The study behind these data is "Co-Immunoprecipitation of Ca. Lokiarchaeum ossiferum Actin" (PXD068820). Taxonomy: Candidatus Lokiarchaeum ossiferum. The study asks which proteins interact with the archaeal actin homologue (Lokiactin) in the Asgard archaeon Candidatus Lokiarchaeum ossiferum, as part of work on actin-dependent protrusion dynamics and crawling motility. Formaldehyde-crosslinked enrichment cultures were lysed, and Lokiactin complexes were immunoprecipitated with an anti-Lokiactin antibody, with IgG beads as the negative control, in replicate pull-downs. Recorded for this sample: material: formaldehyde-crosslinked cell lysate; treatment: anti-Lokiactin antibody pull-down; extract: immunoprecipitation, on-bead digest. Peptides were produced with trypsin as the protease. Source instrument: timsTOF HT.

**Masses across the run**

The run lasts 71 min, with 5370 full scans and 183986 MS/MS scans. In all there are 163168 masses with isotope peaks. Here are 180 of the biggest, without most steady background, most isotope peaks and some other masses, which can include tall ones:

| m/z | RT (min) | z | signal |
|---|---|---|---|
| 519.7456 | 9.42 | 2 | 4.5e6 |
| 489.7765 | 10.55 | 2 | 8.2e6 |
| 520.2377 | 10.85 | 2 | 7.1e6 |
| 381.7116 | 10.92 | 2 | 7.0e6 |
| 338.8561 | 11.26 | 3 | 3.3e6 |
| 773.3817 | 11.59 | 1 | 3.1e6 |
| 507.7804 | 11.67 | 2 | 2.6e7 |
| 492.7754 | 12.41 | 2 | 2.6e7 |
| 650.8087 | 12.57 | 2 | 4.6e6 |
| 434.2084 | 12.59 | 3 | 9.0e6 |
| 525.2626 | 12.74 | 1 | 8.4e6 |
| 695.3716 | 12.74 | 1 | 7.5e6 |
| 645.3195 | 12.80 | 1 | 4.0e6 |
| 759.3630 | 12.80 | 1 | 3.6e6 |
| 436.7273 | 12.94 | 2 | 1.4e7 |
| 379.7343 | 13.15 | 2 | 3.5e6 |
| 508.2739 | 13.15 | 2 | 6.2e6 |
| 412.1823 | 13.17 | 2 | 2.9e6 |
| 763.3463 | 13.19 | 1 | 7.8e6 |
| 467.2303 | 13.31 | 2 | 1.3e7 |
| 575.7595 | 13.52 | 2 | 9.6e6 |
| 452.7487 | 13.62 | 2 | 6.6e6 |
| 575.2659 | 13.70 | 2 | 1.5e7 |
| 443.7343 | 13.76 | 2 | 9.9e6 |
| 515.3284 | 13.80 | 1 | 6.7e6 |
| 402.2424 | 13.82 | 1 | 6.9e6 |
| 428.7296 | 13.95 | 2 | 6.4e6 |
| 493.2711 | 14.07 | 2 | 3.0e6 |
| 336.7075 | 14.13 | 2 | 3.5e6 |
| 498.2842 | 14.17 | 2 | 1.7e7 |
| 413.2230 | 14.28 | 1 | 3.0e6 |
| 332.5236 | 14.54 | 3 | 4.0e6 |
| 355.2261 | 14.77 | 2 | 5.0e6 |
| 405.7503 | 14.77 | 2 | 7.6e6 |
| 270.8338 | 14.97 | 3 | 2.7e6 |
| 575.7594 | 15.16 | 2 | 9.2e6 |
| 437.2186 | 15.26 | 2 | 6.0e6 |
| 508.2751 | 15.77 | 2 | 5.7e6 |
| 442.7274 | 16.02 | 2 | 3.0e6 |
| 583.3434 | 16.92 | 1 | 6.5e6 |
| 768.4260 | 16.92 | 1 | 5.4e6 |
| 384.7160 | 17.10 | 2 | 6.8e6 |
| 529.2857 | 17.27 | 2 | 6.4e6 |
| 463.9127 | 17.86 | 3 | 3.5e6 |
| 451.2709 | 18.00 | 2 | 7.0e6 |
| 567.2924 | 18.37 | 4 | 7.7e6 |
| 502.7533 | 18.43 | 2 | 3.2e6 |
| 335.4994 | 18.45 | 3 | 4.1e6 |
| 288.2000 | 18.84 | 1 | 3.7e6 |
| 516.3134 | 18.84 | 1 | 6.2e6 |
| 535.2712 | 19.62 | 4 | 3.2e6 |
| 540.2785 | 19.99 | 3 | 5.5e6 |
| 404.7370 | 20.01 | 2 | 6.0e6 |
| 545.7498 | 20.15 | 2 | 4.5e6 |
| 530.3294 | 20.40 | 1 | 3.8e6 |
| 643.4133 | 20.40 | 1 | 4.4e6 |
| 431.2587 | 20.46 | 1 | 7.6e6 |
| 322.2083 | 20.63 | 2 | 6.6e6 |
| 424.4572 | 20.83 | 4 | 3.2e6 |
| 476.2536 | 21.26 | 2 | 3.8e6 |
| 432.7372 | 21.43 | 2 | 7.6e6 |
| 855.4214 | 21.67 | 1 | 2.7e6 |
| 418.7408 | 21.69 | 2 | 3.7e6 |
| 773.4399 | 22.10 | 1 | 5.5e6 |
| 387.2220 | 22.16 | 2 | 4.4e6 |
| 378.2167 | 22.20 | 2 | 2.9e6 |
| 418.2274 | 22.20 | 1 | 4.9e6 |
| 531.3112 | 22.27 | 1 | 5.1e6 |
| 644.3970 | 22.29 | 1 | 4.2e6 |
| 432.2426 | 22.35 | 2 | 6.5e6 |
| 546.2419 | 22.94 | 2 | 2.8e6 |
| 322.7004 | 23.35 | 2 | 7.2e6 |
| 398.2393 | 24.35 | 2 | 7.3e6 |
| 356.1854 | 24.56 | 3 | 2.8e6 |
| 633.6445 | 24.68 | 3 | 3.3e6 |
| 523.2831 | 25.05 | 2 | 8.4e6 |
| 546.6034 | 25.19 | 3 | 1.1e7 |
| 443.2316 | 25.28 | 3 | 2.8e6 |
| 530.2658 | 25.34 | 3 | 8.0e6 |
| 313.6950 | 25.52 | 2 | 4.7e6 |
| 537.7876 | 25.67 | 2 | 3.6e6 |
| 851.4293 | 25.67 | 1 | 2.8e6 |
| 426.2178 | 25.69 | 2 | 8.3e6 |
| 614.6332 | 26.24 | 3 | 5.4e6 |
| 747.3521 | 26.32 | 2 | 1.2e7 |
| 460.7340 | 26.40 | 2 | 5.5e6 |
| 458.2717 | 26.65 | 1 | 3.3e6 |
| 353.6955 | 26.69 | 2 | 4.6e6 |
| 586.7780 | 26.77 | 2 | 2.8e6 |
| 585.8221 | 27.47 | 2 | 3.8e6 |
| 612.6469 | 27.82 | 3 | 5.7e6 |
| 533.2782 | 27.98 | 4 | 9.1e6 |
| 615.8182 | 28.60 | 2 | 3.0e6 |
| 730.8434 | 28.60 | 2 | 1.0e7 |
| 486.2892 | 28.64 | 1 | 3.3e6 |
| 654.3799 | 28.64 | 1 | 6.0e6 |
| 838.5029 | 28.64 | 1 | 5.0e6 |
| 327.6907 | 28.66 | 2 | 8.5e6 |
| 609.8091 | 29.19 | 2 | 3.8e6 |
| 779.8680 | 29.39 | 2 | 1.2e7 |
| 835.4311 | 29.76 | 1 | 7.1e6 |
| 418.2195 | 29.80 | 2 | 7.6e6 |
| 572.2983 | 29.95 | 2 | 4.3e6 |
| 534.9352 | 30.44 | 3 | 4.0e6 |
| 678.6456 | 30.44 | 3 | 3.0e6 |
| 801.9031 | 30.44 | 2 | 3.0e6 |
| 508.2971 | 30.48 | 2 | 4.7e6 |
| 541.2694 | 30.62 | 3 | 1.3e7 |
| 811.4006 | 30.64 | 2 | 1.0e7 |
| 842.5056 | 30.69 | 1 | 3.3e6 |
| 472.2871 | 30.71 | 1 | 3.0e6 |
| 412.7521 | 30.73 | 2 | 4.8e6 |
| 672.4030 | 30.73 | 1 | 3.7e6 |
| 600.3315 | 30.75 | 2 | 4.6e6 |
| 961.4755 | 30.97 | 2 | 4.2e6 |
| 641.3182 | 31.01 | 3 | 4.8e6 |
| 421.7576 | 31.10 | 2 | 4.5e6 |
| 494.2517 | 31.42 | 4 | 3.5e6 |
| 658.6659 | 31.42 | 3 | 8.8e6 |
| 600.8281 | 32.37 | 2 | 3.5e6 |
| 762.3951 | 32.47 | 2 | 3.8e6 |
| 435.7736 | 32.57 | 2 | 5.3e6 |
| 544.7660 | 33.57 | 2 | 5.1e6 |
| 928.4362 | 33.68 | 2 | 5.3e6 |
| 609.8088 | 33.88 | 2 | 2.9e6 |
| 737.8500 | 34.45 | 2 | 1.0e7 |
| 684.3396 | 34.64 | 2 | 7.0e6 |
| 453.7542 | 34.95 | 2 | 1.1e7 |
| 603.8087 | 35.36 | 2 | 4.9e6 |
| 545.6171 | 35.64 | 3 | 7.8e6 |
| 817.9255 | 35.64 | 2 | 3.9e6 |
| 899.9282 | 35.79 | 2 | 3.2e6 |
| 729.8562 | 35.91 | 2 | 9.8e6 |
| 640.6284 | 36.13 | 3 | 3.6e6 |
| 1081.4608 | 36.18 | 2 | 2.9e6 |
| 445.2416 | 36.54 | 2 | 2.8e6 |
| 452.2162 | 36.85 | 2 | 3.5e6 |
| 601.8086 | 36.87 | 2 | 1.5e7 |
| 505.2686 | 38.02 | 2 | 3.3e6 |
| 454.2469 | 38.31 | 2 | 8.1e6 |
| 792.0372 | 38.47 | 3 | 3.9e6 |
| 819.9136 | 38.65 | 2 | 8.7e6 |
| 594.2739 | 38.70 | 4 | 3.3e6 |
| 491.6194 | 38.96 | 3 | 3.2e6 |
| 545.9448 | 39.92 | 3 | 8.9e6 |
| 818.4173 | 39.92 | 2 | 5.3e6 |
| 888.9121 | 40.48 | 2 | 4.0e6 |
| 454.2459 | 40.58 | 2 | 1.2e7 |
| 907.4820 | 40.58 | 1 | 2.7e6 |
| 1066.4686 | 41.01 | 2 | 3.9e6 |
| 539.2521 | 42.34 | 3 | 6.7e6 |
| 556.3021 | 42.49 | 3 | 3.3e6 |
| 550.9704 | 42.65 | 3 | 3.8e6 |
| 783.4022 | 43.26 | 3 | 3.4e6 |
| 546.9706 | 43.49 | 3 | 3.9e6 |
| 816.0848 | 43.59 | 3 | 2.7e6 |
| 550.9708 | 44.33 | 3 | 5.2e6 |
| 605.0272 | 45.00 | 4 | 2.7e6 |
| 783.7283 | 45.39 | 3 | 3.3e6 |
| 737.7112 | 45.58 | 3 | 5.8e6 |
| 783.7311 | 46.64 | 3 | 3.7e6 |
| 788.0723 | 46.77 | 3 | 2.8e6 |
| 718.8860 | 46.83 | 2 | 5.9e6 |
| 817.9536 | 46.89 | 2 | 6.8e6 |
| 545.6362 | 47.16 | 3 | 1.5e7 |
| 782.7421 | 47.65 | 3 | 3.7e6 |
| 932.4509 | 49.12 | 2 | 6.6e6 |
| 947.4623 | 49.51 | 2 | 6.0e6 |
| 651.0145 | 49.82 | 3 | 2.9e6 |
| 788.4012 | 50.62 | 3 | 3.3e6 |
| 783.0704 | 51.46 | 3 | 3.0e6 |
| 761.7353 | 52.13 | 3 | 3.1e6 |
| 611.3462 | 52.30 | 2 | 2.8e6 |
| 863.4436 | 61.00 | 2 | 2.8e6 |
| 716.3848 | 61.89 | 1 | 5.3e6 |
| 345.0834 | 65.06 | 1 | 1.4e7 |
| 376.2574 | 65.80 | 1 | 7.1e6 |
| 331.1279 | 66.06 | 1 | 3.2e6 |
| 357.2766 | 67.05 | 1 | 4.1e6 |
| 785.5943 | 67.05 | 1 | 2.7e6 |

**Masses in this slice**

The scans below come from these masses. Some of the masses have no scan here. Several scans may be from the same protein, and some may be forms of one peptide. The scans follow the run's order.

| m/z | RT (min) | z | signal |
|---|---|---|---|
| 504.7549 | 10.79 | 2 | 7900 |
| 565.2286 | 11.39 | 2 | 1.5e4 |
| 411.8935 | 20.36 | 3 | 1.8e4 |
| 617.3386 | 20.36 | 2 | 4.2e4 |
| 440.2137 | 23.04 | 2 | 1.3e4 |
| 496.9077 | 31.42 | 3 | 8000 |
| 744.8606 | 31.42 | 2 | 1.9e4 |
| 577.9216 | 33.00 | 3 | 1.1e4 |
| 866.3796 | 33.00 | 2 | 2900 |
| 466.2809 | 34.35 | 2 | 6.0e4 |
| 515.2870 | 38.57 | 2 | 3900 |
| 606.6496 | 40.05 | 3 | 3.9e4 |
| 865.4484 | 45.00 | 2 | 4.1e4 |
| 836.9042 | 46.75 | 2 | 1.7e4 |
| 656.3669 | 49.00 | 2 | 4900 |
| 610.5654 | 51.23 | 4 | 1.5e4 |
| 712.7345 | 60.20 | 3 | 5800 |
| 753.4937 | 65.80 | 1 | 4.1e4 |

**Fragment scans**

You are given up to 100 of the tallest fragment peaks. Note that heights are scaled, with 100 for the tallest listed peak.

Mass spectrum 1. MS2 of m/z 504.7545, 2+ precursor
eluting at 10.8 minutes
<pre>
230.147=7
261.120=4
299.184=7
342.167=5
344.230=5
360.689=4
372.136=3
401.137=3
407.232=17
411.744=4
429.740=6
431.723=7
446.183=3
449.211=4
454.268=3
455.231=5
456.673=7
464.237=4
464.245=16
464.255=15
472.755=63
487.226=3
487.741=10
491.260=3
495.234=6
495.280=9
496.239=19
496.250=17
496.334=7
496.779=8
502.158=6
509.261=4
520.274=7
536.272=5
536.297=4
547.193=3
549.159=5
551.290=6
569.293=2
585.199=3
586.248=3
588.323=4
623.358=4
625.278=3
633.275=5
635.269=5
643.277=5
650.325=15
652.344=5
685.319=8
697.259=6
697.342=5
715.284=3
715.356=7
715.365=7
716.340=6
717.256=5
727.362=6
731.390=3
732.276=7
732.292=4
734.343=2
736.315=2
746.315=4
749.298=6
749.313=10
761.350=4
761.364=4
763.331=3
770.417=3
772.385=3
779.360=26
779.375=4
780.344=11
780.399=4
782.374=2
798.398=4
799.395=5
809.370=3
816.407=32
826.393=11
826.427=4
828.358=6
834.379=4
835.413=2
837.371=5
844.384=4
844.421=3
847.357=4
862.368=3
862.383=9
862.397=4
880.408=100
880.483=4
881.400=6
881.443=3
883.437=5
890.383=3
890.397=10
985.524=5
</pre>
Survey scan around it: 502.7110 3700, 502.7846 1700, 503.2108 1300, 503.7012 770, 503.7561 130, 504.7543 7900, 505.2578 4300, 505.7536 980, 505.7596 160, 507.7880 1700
Peak annotations: 407.23: y3 +M(+15.99)LK; 536.27: y4 +E; 779.36: y6 +EN; 880.41: y7 +T; 230.15: b2 +KT; 749.31: b6; 862.40: b7 +L; 715.37: y6-CH4SO; 761.35: y6-H2O; 816.41: y7-CH4SO; 342.17: b3-NH3; 685.32: b6-CH4SO; 732.29: b6-NH3; 798.40: b7-CH4SO; 844.38: b7-H2O; 472.76: p-CH4SO^2; 496.24: p-NH3^2
Candidates, best first:
1) KTENEM(+15.99)LK 99%
Protein: Vitamin B12 import ATP-binding protein BtuD (NEF87_000726, A0ABY6HLQ3)

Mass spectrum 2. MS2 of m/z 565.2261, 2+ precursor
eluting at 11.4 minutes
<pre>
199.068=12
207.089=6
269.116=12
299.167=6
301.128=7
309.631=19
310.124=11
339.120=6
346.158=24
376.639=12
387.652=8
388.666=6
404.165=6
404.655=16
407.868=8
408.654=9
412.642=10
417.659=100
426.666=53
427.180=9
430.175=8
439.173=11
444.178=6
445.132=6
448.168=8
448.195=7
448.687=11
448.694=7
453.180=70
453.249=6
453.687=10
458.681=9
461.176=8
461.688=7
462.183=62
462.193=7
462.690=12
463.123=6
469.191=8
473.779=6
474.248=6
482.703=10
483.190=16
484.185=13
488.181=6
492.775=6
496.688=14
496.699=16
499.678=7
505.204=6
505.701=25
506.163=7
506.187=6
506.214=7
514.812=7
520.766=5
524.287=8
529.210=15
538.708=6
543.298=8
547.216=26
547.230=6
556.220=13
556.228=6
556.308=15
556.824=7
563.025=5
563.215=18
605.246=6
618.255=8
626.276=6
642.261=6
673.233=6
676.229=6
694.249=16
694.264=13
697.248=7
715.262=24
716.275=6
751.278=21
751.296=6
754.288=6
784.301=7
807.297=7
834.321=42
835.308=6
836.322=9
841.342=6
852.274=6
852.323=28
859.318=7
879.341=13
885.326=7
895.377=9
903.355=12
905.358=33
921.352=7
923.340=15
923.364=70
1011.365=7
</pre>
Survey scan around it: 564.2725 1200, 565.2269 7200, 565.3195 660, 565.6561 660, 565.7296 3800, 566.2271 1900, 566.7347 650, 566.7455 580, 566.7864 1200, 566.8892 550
Peak annotations: 784.30: y7; 346.16: b3 +C(+57.02)KG; 506.19: b4 +C(+57.02); 563.22: b5 +G; 412.64: b7^2 +TC(+57.02); 923.36: b8 +V; 462.18: b8^2; 505.70: b9^2 +S; 448.20: y4-H2O; 488.18: b4-H2O; 905.36: b8-H2O; 453.18: b8-H2O^2; 496.69: b9-H2O^2; 556.22: p-H2O^2
Candidates, best first:
1) C(+57.02)KGC(+57.02)GTC(+57.02)VST 95%
Protein: a variant or close relative of CoB--CoM heterodisulfide reductase iron-sulfur subunit A (NEF87_002030, A0ABY6HQG4)

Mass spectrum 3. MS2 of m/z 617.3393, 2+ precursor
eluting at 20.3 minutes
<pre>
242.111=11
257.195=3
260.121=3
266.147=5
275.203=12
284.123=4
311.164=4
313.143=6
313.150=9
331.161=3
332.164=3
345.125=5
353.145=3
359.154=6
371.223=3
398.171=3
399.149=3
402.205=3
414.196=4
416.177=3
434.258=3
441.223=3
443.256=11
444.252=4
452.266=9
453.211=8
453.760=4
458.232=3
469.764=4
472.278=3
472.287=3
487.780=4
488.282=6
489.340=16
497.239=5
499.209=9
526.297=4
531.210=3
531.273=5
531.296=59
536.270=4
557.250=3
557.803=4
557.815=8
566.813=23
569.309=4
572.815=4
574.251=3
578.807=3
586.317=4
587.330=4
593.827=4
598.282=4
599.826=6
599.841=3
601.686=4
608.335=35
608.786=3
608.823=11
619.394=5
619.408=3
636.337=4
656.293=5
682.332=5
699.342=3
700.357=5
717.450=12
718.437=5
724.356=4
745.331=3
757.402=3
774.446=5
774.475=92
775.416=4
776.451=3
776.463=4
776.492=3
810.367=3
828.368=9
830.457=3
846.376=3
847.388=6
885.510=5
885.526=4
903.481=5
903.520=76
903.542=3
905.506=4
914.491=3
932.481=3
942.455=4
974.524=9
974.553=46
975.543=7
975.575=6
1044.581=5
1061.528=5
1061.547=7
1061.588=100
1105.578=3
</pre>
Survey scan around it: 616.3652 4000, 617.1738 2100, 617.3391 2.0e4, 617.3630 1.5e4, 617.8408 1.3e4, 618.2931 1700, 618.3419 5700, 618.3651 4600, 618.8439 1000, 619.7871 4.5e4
Peak annotations: 275.20: y2 +KK; 489.34: y4 +TL; 717.45: y6 +VE; 774.48: y7 +G; 903.52: y8 +E; 452.27: y8^2; 974.55: y9 +A; 487.78: y9^2; 1061.59: y10 +S; 531.30: y10^2; 566.81: y11^2 +A; 260.12: b3 +TAS; 331.16: b4 +A; 745.33: b8; 846.38: b9 +T; 257.20: y2-H2O; 885.51: y8-H2O; 443.26: y8-H2O^2; 557.80: y11-H2O^2; 242.11: b3-H2O; 313.15: b4-H2O; 499.21: b6-H2O; 598.28: b7-H2O; 828.37: b9-H2O; 608.34: p-H2O^2; 608.82: p-NH3^2; 359.15: int ASAE; 472.28: int ETLK
Candidates, best first:
1) TASAEGVETLKK 99%
Protein: Vitamin B12 import ATP-binding protein BtuD (NEF87_000726, A0ABY6HLQ3)

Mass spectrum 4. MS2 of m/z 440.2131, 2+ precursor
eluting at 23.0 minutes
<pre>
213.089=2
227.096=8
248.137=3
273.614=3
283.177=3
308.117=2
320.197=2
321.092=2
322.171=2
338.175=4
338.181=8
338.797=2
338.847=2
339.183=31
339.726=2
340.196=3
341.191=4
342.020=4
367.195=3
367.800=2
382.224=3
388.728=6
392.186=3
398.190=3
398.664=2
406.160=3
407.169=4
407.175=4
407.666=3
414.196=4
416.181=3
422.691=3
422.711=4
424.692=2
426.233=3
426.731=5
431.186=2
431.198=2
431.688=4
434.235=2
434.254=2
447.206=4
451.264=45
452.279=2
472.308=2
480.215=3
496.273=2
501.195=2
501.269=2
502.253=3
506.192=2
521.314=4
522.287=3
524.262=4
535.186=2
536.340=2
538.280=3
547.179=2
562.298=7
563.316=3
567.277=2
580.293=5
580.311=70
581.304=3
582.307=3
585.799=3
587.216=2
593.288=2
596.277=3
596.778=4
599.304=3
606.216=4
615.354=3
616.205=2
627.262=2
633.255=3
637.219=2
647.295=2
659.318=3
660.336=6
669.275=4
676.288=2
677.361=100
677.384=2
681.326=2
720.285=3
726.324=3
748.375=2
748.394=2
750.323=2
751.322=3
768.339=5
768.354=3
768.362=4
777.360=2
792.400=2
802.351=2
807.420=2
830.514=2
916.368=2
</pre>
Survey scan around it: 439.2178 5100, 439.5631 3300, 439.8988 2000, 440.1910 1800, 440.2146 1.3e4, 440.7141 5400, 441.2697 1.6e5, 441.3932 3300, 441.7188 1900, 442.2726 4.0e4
Peak annotations: 338.18: y2 +YR; 451.26: y3 +L; 580.31: y4 +E; 677.36: y5 +P; 339.18: y5^2; 434.24: y3-NH3; 562.30: y4-H2O; 660.34: y5-NH3; 213.09: int DP
Candidates, best first:
1) SDPELYR 99%
Protein: Vitamin B12 import ATP-binding protein BtuD (NEF87_000726, A0ABY6HLQ3)

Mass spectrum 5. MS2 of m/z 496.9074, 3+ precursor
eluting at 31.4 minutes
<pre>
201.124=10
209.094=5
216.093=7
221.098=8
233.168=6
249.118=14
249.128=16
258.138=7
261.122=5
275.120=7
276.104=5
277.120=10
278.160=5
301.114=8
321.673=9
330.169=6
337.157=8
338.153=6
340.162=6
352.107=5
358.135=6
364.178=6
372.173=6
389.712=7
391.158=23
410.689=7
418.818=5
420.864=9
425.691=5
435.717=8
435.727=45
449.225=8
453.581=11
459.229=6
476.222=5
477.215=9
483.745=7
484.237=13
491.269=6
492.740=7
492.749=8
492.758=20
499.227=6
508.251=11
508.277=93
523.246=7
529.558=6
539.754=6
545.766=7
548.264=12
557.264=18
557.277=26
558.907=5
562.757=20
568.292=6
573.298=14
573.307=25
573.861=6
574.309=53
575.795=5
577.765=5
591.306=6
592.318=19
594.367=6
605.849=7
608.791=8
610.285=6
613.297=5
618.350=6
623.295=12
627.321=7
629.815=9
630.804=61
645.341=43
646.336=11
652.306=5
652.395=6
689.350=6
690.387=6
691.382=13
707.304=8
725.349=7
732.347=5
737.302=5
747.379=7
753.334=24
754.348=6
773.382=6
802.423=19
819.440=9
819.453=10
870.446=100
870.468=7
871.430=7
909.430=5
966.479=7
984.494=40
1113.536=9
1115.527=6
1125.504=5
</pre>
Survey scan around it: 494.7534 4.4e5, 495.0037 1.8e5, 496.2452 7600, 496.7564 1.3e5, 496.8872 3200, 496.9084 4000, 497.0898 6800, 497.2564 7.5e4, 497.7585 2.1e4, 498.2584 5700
Peak annotations: 508.28: y4; 645.34: y5 +H; 773.38: y6 +Q; 870.45: y7 +P; 435.73: y7^2; 984.49: y8 +N; 492.75: y8^2; 1113.54: y9 +E; 557.26: y9^2; 630.80: y10^2 +F; 539.75: b9^2; 627.32: y5-H2O; 966.48: y8-H2O; 483.75: y8-H2O^2; 484.24: y8-NH3^2; 548.26: y9-H2O^2; 201.12: a2; 340.16: int NPQ; 499.23: int HPYT; 623.30: int PQHPY
Candidates, best first:
1) DIFENPQHPYTK 99%
Protein: Vitamin B12 import ATP-binding protein BtuD (NEF87_000726, A0ABY6HLQ3)

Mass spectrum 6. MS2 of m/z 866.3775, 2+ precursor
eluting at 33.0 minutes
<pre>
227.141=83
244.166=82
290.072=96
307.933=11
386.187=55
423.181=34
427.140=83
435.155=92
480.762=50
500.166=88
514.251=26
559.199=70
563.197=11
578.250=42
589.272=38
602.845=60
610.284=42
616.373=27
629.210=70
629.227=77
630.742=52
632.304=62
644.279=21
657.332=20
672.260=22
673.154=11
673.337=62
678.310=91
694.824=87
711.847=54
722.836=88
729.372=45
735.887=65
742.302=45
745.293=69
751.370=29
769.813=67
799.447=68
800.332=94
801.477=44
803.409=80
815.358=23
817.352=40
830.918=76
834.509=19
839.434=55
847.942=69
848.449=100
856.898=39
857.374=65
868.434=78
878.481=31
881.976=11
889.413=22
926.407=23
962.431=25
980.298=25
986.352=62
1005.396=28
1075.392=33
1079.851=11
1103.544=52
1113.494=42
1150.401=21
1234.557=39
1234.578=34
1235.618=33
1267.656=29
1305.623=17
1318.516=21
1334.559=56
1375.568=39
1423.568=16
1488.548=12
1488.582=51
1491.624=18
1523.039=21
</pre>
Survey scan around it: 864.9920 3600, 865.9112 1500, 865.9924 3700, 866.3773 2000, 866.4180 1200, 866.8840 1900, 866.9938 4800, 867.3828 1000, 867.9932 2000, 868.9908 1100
Peak annotations: 244.17: y2 +PK; 729.37: y6; 889.41: y7 +C(+57.02); 1103.54: y9 +TI; 1234.58: y10 +M; 1305.62: y11 +A; 427.14: b3 +C(+57.02)EH; 629.21: b5 +AM; 630.74: b10^2; 1488.58: b12 +ID; 227.14: y2-NH3; 857.37: p-H2O^2
Candidates, best first:
1) C(+57.02)EHAMTIC(+57.02)QEIDPK 99%
Protein: Vitamin B12 import ATP-binding protein BtuD (NEF87_000726, A0ABY6HLQ3)

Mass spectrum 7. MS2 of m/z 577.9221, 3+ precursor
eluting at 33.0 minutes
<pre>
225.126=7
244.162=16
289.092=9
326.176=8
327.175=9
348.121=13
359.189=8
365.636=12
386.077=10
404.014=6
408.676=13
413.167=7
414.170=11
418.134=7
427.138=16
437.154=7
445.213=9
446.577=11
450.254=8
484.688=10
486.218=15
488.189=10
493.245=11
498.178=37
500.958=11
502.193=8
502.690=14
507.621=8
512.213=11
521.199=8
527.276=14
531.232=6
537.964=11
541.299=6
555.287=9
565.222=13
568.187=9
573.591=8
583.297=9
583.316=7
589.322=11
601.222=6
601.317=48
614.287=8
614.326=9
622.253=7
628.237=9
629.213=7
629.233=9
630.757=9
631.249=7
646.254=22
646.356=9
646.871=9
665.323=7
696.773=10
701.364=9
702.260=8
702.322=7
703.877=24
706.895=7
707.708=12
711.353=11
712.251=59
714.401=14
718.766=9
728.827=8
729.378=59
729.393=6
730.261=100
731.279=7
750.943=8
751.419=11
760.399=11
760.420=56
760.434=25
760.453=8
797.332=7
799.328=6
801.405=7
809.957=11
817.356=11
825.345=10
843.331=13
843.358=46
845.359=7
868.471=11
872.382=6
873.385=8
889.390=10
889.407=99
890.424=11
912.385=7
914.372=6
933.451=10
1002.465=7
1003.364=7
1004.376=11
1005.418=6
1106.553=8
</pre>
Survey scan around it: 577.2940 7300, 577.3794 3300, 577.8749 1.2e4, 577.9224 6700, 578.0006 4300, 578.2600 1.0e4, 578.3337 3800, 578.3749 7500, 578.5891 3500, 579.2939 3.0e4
Same neutral mass as scan 6, at another charge and at about the same time. The peaks in common include scan 6's b3, b5, y2, y6 and y7.
Peak annotations: 244.16: y2 +PK; 359.19: y3 +D; 601.32: y5 +EI; 729.38: y6 +Q; 889.41: y7 +C(+57.02); 445.21: y7^2; 427.14: b3 +C(+57.02)EH; 498.18: b4 +A; 629.21: b5 +M; 730.26: b6 +T; 365.64: b6^2; 843.36: b7 +I; 1003.36: b8 +C(+57.02); 502.19: b8^2; 583.32: y5-H2O; 872.38: y7-NH3; 493.25: y8-NH3^2; 712.25: b6-H2O; 825.35: b7-H2O; 413.17: b7-H2O^2; 601.22: a5; 486.22: int QEID
Candidates, best first:
1) C(+57.02)EHAMTIC(+57.02)QEIDPK 99%
Protein: Vitamin B12 import ATP-binding protein BtuD (NEF87_000726, A0ABY6HLQ3)

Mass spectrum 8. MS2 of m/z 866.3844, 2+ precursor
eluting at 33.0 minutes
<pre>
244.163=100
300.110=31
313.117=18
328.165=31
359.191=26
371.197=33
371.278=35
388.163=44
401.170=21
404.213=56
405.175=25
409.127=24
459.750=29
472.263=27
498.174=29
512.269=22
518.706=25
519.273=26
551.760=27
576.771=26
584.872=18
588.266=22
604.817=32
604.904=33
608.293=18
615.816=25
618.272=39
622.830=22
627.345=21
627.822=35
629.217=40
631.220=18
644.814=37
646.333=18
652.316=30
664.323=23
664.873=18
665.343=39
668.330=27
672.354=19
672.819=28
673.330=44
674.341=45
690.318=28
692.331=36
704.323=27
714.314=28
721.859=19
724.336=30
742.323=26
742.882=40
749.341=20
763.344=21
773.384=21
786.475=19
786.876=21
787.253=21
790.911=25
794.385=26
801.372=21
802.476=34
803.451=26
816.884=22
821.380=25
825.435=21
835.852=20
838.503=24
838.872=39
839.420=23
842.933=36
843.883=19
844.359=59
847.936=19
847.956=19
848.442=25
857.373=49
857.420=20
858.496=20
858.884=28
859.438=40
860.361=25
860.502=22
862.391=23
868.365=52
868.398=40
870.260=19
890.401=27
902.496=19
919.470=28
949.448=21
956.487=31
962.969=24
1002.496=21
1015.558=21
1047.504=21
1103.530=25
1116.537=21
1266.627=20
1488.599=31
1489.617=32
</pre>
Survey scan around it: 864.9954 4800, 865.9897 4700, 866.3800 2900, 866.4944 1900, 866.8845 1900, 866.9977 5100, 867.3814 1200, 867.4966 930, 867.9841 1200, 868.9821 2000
Same neutral mass as scan 7, at another charge and at about the same time. Shared peaks include that scan's b4, b5, y2 and y3.
Peak annotations: 244.16: y2 +PK; 359.19: y3 +D; 1002.50: y8; 1103.53: y9 +T; 498.17: b4; 629.22: b5 +M; 1488.60: b12; 409.13: b3-H2O; 857.37: p-H2O^2
Candidates, best first:
1) C(+57.02)EHAMTIC(+57.02)QEIDPK 90%
Protein: Vitamin B12 import ATP-binding protein BtuD (NEF87_000726, A0ABY6HLQ3)

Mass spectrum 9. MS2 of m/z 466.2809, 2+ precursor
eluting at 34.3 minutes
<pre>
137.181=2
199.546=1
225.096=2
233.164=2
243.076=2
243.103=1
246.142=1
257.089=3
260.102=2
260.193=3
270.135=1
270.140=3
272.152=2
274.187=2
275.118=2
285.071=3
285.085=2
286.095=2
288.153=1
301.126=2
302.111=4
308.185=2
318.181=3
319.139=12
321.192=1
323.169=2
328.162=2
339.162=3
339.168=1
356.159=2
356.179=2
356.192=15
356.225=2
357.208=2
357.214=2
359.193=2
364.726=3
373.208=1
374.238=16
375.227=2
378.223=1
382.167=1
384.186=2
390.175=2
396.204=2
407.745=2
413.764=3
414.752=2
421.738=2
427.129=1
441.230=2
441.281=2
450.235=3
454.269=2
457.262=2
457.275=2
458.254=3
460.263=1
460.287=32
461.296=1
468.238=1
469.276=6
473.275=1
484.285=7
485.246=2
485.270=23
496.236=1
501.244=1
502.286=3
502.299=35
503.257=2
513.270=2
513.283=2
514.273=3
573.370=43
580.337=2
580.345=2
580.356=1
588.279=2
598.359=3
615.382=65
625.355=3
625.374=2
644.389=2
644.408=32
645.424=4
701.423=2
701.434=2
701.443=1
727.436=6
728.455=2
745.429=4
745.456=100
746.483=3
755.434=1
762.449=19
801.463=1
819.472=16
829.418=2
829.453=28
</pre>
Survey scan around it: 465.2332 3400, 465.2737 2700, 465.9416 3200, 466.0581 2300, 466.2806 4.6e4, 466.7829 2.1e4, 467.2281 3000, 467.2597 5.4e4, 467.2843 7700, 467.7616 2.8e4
Peak annotations: 274.19: y2 +VR; 460.29: y4 +SV; 573.37: y5 +L; 644.41: y6 +A; 745.46: y7 +T; 288.15: b3 +SVT; 359.19: b4 +A; 356.23: y3-NH3; 413.76: y8-H2O^2; 454.27: b5-H2O; 457.28: p-H2O^2; 373.21: int TALS
Candidates, best first:
1) SVTALSVVR 99%
Protein: Vitamin B12 import ATP-binding protein BtuD (NEF87_000726, A0ABY6HLQ3)

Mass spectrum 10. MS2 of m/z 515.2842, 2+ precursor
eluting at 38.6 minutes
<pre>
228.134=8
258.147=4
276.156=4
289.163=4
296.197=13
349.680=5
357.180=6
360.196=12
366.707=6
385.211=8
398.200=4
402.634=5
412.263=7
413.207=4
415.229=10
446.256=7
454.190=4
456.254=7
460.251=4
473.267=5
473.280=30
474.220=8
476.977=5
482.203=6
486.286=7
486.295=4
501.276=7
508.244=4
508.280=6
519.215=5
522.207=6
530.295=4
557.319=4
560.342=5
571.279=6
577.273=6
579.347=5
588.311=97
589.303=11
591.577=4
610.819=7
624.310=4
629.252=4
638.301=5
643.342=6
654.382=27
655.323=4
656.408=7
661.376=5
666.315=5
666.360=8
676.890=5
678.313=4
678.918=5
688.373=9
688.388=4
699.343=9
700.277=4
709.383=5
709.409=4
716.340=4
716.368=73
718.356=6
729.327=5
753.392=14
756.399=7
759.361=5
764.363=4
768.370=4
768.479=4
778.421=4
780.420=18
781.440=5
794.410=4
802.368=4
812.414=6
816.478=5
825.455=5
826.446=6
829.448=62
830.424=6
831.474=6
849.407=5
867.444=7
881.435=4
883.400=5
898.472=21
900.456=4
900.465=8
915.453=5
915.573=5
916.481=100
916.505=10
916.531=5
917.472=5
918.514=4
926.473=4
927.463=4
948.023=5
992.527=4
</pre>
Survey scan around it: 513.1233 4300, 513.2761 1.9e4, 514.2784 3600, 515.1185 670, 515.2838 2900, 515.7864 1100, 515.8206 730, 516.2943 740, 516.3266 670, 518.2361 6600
Peak annotations: 289.16: y2 +NR; 360.20: y3 +A; 473.28: y4 +I; 588.31: y5 +D; 716.37: y6 +Q; 829.45: y7 +L; 415.23: y7^2; 916.48: y8 +S; 456.25: y4-NH3; 571.28: y5-NH3; 699.34: y6-NH3; 349.68: y6-H2O^2; 812.41: y7-NH3; 898.47: y8-H2O; 296.20: b3-H2O
Candidates, best first:
1) ISLQDIANR 99%
Protein: Vitamin B12 import ATP-binding protein BtuD (NEF87_000726, A0ABY6HLQ3)

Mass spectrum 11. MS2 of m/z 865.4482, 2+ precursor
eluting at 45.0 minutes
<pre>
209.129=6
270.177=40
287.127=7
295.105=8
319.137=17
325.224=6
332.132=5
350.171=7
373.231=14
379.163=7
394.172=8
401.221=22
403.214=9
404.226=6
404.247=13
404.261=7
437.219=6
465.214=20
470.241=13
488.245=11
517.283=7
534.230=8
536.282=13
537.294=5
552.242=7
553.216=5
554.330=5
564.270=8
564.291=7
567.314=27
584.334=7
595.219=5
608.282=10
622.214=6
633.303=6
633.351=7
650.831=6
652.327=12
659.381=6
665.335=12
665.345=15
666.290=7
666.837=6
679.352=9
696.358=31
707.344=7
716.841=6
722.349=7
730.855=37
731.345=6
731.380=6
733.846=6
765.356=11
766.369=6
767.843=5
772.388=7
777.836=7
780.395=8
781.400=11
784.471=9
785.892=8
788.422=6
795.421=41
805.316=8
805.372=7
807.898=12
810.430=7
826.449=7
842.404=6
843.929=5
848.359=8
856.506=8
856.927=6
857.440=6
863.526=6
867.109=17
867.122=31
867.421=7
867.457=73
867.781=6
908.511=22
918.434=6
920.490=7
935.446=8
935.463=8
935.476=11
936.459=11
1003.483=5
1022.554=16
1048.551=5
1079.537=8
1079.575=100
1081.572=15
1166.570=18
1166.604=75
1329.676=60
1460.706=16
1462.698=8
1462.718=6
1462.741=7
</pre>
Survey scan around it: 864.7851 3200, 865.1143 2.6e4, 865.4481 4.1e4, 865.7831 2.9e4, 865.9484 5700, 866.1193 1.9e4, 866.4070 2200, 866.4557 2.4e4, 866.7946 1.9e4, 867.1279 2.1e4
Peak annotations: 404.25: y4; 567.31: y5 +Y; 696.36: y6 +E; 795.42: y7 +V; 908.51: y8 +I; 1022.55: y9 +N; 1079.58: y10 +G; 1166.60: y11 +S; 1329.68: y12 +Y; 665.34: y12^2; 1460.71: y13 +M; 730.86: y13^2; 780.40: y14^2 +V; 270.18: b3 +VAV; 401.22: b4 +M; 564.29: b5 +Y; 935.46: b9; 722.35: y13-NH3^2; 633.30: b6-H2O; 918.43: b9-NH3; 856.93: p-NH3^2; 465.21: int AVMY
Candidates, best first:
1) VAVMYSGNIVEYGTVK 99%
Protein: Vitamin B12 import ATP-binding protein BtuD (NEF87_000726, A0ABY6HLQ3)

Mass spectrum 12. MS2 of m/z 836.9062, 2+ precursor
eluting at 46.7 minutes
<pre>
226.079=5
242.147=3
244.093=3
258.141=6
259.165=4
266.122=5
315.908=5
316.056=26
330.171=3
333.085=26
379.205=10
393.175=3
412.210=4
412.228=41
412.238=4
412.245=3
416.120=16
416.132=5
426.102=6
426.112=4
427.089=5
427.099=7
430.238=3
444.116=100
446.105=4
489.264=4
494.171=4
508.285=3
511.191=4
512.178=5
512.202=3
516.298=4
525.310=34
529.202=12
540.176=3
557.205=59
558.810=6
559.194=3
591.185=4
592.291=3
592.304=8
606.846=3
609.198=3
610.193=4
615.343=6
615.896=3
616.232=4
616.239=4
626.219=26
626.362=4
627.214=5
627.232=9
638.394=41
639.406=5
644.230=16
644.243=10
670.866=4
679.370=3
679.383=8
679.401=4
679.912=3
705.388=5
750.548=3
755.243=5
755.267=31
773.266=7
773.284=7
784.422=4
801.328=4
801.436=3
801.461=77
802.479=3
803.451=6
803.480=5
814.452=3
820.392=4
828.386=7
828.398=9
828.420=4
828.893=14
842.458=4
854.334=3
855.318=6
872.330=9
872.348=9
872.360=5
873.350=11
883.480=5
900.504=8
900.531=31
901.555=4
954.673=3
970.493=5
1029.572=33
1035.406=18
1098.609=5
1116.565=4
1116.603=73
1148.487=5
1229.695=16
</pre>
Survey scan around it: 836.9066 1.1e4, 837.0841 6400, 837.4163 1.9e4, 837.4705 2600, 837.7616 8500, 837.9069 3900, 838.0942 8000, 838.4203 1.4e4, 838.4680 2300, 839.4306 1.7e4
Peak annotations: 412.23: y3 +HQK; 525.31: y4 +I; 638.39: y5 +L; 801.46: y6 +Y; 900.53: y7 +V; 1029.57: y8 +E; 1116.60: y9 +S; 558.81: y9^2; 1229.70: y10 +L; 615.34: y10^2; 670.87: y11^2 +Q(-17.03); 333.09: b3 +C(+57.02)GD; 444.12: b4 +Q(-17.03); 557.21: b5 +L; 644.23: b6 +S; 773.28: b7 +E; 872.35: b8 +V; 1035.41: b9 +Y; 1148.49: b10 +L; 258.14: y2-NH3; 508.29: y4-NH3; 784.42: y6-NH3; 1098.61: y9-H2O; 606.85: y10-NH3^2; 426.11: b4-H2O; 427.09: b4-NH3; 540.18: b5-NH3; 626.22: b6-H2O; 627.21: b6-NH3; 755.27: b7-H2O; 854.33: b8-H2O; 855.32: b8-NH3; 416.12: a4; 529.20: a5; 616.24: a6; 828.39: p-NH3^2; 266.12: int HQ; 379.21: int IHQ
Candidates, best first:
1) C(+57.02)GDQ(-17.03)LSEVYLIHQK 75%
2) something unlisted 25%
Protein: Vitamin B12 import ATP-binding protein BtuD (NEF87_000726, A0ABY6HLQ3), if the peptide is right

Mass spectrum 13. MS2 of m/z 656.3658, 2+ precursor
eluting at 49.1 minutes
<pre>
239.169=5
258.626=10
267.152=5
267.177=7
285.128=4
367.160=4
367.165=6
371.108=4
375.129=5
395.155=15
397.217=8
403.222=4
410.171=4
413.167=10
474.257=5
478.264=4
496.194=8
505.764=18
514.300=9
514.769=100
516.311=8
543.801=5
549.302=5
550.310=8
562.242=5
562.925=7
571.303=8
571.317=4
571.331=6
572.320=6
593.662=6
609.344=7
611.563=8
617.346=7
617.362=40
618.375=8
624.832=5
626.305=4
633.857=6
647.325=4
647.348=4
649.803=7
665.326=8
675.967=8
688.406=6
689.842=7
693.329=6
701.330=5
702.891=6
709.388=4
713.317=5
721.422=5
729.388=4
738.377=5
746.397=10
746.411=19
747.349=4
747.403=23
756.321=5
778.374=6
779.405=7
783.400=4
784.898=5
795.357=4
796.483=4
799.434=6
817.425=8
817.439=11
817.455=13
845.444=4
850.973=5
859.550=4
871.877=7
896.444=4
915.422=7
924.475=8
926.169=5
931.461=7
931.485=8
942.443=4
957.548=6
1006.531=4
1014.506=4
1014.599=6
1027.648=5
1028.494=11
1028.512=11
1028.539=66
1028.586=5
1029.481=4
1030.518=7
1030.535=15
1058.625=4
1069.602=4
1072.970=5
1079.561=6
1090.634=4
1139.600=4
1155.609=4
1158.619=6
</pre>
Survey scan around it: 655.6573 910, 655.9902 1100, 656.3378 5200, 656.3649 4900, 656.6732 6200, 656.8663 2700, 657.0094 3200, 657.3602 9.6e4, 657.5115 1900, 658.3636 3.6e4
Peak annotations: 403.22: y3 +IDR; 516.31: y4 +L; 617.36: y5 +T; 746.41: y6 +E; 817.44: y7 +A; 931.49: y8 +N; 1028.54: y9 +P; 514.77: y9^2; 571.32: y10^2 +L; 729.39: y6-NH3; 799.43: y7-H2O; 505.76: y9-H2O^2; 478.26: b5-NH3; 549.30: b6-NH3; 779.41: b8-NH3
Candidates, best first:
1) IGLPNAETLIDR 99%
Protein: Vitamin B12 import ATP-binding protein BtuD (NEF87_000726, A0ABY6HLQ3)

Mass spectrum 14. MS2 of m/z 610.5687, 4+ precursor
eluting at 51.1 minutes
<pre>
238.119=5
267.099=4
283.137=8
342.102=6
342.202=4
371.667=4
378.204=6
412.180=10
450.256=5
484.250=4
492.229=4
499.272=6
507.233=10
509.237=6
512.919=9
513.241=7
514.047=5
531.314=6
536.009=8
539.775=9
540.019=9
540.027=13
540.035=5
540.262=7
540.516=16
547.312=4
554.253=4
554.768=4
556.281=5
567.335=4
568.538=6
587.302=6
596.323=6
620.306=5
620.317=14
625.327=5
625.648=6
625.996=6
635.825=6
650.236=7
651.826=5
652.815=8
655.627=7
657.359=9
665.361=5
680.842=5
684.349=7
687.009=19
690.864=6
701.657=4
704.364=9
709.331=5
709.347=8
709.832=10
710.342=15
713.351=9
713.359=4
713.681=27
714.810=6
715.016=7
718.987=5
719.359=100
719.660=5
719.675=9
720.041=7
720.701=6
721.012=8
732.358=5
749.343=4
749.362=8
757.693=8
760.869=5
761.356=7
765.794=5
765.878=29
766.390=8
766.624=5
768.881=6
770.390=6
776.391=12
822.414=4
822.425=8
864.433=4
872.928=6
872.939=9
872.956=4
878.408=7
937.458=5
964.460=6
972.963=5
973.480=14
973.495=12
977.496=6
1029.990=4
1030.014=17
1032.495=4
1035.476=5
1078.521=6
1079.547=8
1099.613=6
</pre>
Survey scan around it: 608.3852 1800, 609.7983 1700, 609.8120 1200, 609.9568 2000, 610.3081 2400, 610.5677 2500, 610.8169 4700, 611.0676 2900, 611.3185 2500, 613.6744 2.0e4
Peak annotations: 507.23: y5; 620.32: y6 +L; 749.36: y7 +E; 651.83: y11^2; 709.33: y12^2 +D; 765.88: y13^2 +I; 822.43: y14^2 +L; 872.94: y15^2 +T; 937.46: y16^2 +E; 1030.01: y18^2 +NA; 687.01: y18^3; 1078.52: y19^2 +P; 719.36: y19^3; 864.43: y15-NH3^2; 964.46: y17-NH3^2; 342.20: int LID; 412.18: int PNAE
Candidates, best first:
1) IGLPNAETLIDRYPHELSGGMR 99%
Protein: Vitamin B12 import ATP-binding protein BtuD (NEF87_000726, A0ABY6HLQ3)

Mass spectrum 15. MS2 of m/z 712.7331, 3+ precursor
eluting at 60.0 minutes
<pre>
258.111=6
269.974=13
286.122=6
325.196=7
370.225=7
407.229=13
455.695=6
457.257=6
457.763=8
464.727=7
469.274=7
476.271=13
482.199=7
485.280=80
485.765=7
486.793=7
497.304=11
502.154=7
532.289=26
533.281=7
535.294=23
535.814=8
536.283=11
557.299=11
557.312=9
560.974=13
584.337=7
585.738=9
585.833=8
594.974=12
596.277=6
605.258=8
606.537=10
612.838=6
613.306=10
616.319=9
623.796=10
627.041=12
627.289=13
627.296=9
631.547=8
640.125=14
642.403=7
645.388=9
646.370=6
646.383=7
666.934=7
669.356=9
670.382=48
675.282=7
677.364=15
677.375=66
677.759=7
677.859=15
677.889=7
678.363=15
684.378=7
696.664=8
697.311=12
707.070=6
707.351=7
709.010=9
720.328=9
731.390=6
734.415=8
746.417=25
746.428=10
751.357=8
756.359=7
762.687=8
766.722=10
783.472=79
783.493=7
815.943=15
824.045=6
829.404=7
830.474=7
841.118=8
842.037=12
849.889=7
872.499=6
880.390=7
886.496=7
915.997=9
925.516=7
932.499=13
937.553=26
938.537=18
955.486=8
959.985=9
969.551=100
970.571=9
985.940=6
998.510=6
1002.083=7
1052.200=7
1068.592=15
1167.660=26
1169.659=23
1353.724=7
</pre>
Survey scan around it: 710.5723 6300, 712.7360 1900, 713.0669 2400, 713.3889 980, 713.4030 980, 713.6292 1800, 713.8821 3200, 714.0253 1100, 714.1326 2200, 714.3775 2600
Peak annotations: 532.29: y4; 872.50: y7 +NLI; 969.55: y8 +P; 485.28: y8^2; 1353.72: y12; 677.38: y12^2; 557.30: b5; 670.38: b6 +I; 783.47: b7 +I; 937.55: b9 +PG; 469.27: b9^2; 1068.59: b10 +M; 1167.66: b11 +V; 584.34: b11^2; 746.42: b14^2 +PNL; 938.54: y17-NH3^2; 707.07: p-NH3^3; 286.12: int PGM
Candidates, best first:
1) SRELAIIPGMVPNLIYPPR 99%
Protein: Vitamin B12 import ATP-binding protein BtuD (NEF87_000726, A0ABY6HLQ3)

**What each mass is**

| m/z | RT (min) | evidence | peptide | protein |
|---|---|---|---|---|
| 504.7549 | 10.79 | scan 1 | KTENEM(+15.99)LK | Vitamin B12 import ATP-binding protein BtuD (A0ABY6HLQ3) |
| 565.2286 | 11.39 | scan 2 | C(+57.02)KGC(+57.02)GTC(+57.02)VST | a variant or close relative of CoB--CoM heterodisulfide reductase iron-sulfur subunit A (A0ABY6HQG4) |
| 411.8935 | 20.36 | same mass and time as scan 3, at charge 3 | TASAEGVETLKK | Vitamin B12 import ATP-binding protein BtuD (A0ABY6HLQ3) |
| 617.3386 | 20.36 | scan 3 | TASAEGVETLKK | Vitamin B12 import ATP-binding protein BtuD (A0ABY6HLQ3) |
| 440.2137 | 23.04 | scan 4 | SDPELYR | Vitamin B12 import ATP-binding protein BtuD (A0ABY6HLQ3) |
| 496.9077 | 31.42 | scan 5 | DIFENPQHPYTK | Vitamin B12 import ATP-binding protein BtuD (A0ABY6HLQ3) |
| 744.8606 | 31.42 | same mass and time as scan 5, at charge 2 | DIFENPQHPYTK | Vitamin B12 import ATP-binding protein BtuD (A0ABY6HLQ3) |
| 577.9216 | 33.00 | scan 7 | C(+57.02)EHAMTIC(+57.02)QEIDPK | Vitamin B12 import ATP-binding protein BtuD (A0ABY6HLQ3) |
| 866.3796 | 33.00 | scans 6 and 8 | C(+57.02)EHAMTIC(+57.02)QEIDPK | Vitamin B12 import ATP-binding protein BtuD (A0ABY6HLQ3) |
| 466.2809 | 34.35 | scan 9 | SVTALSVVR | Vitamin B12 import ATP-binding protein BtuD (A0ABY6HLQ3) |
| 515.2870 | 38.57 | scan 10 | ISLQDIANR | Vitamin B12 import ATP-binding protein BtuD (A0ABY6HLQ3) |
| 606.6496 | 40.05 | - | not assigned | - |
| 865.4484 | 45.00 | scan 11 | VAVMYSGNIVEYGTVK | Vitamin B12 import ATP-binding protein BtuD (A0ABY6HLQ3) |
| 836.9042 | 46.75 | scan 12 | C(+57.02)GDQ(-17.03)LSEVYLIHQK (uncertain) | Vitamin B12 import ATP-binding protein BtuD (A0ABY6HLQ3), if the peptide is right |
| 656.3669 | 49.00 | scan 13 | IGLPNAETLIDR | Vitamin B12 import ATP-binding protein BtuD (A0ABY6HLQ3) |
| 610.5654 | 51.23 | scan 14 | IGLPNAETLIDRYPHELSGGMR | Vitamin B12 import ATP-binding protein BtuD (A0ABY6HLQ3) |
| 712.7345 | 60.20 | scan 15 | SRELAIIPGMVPNLIYPPR | Vitamin B12 import ATP-binding protein BtuD (A0ABY6HLQ3) |
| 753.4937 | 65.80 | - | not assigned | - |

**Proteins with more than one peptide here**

- Scans 1, 3, 4, 5, 6, 7, 8, 9, 10, 11, 13, 14 and 15: 11 peptides of Vitamin B12 import ATP-binding protein BtuD (NEF87_000726, A0ABY6HLQ3). These scans cover residues 54-62, 85-92, 158-169, 182-190, 199-220, 285-312, 327-345, 353-366 and 386-392 of its 404 residues. Scan 12 may belong here too.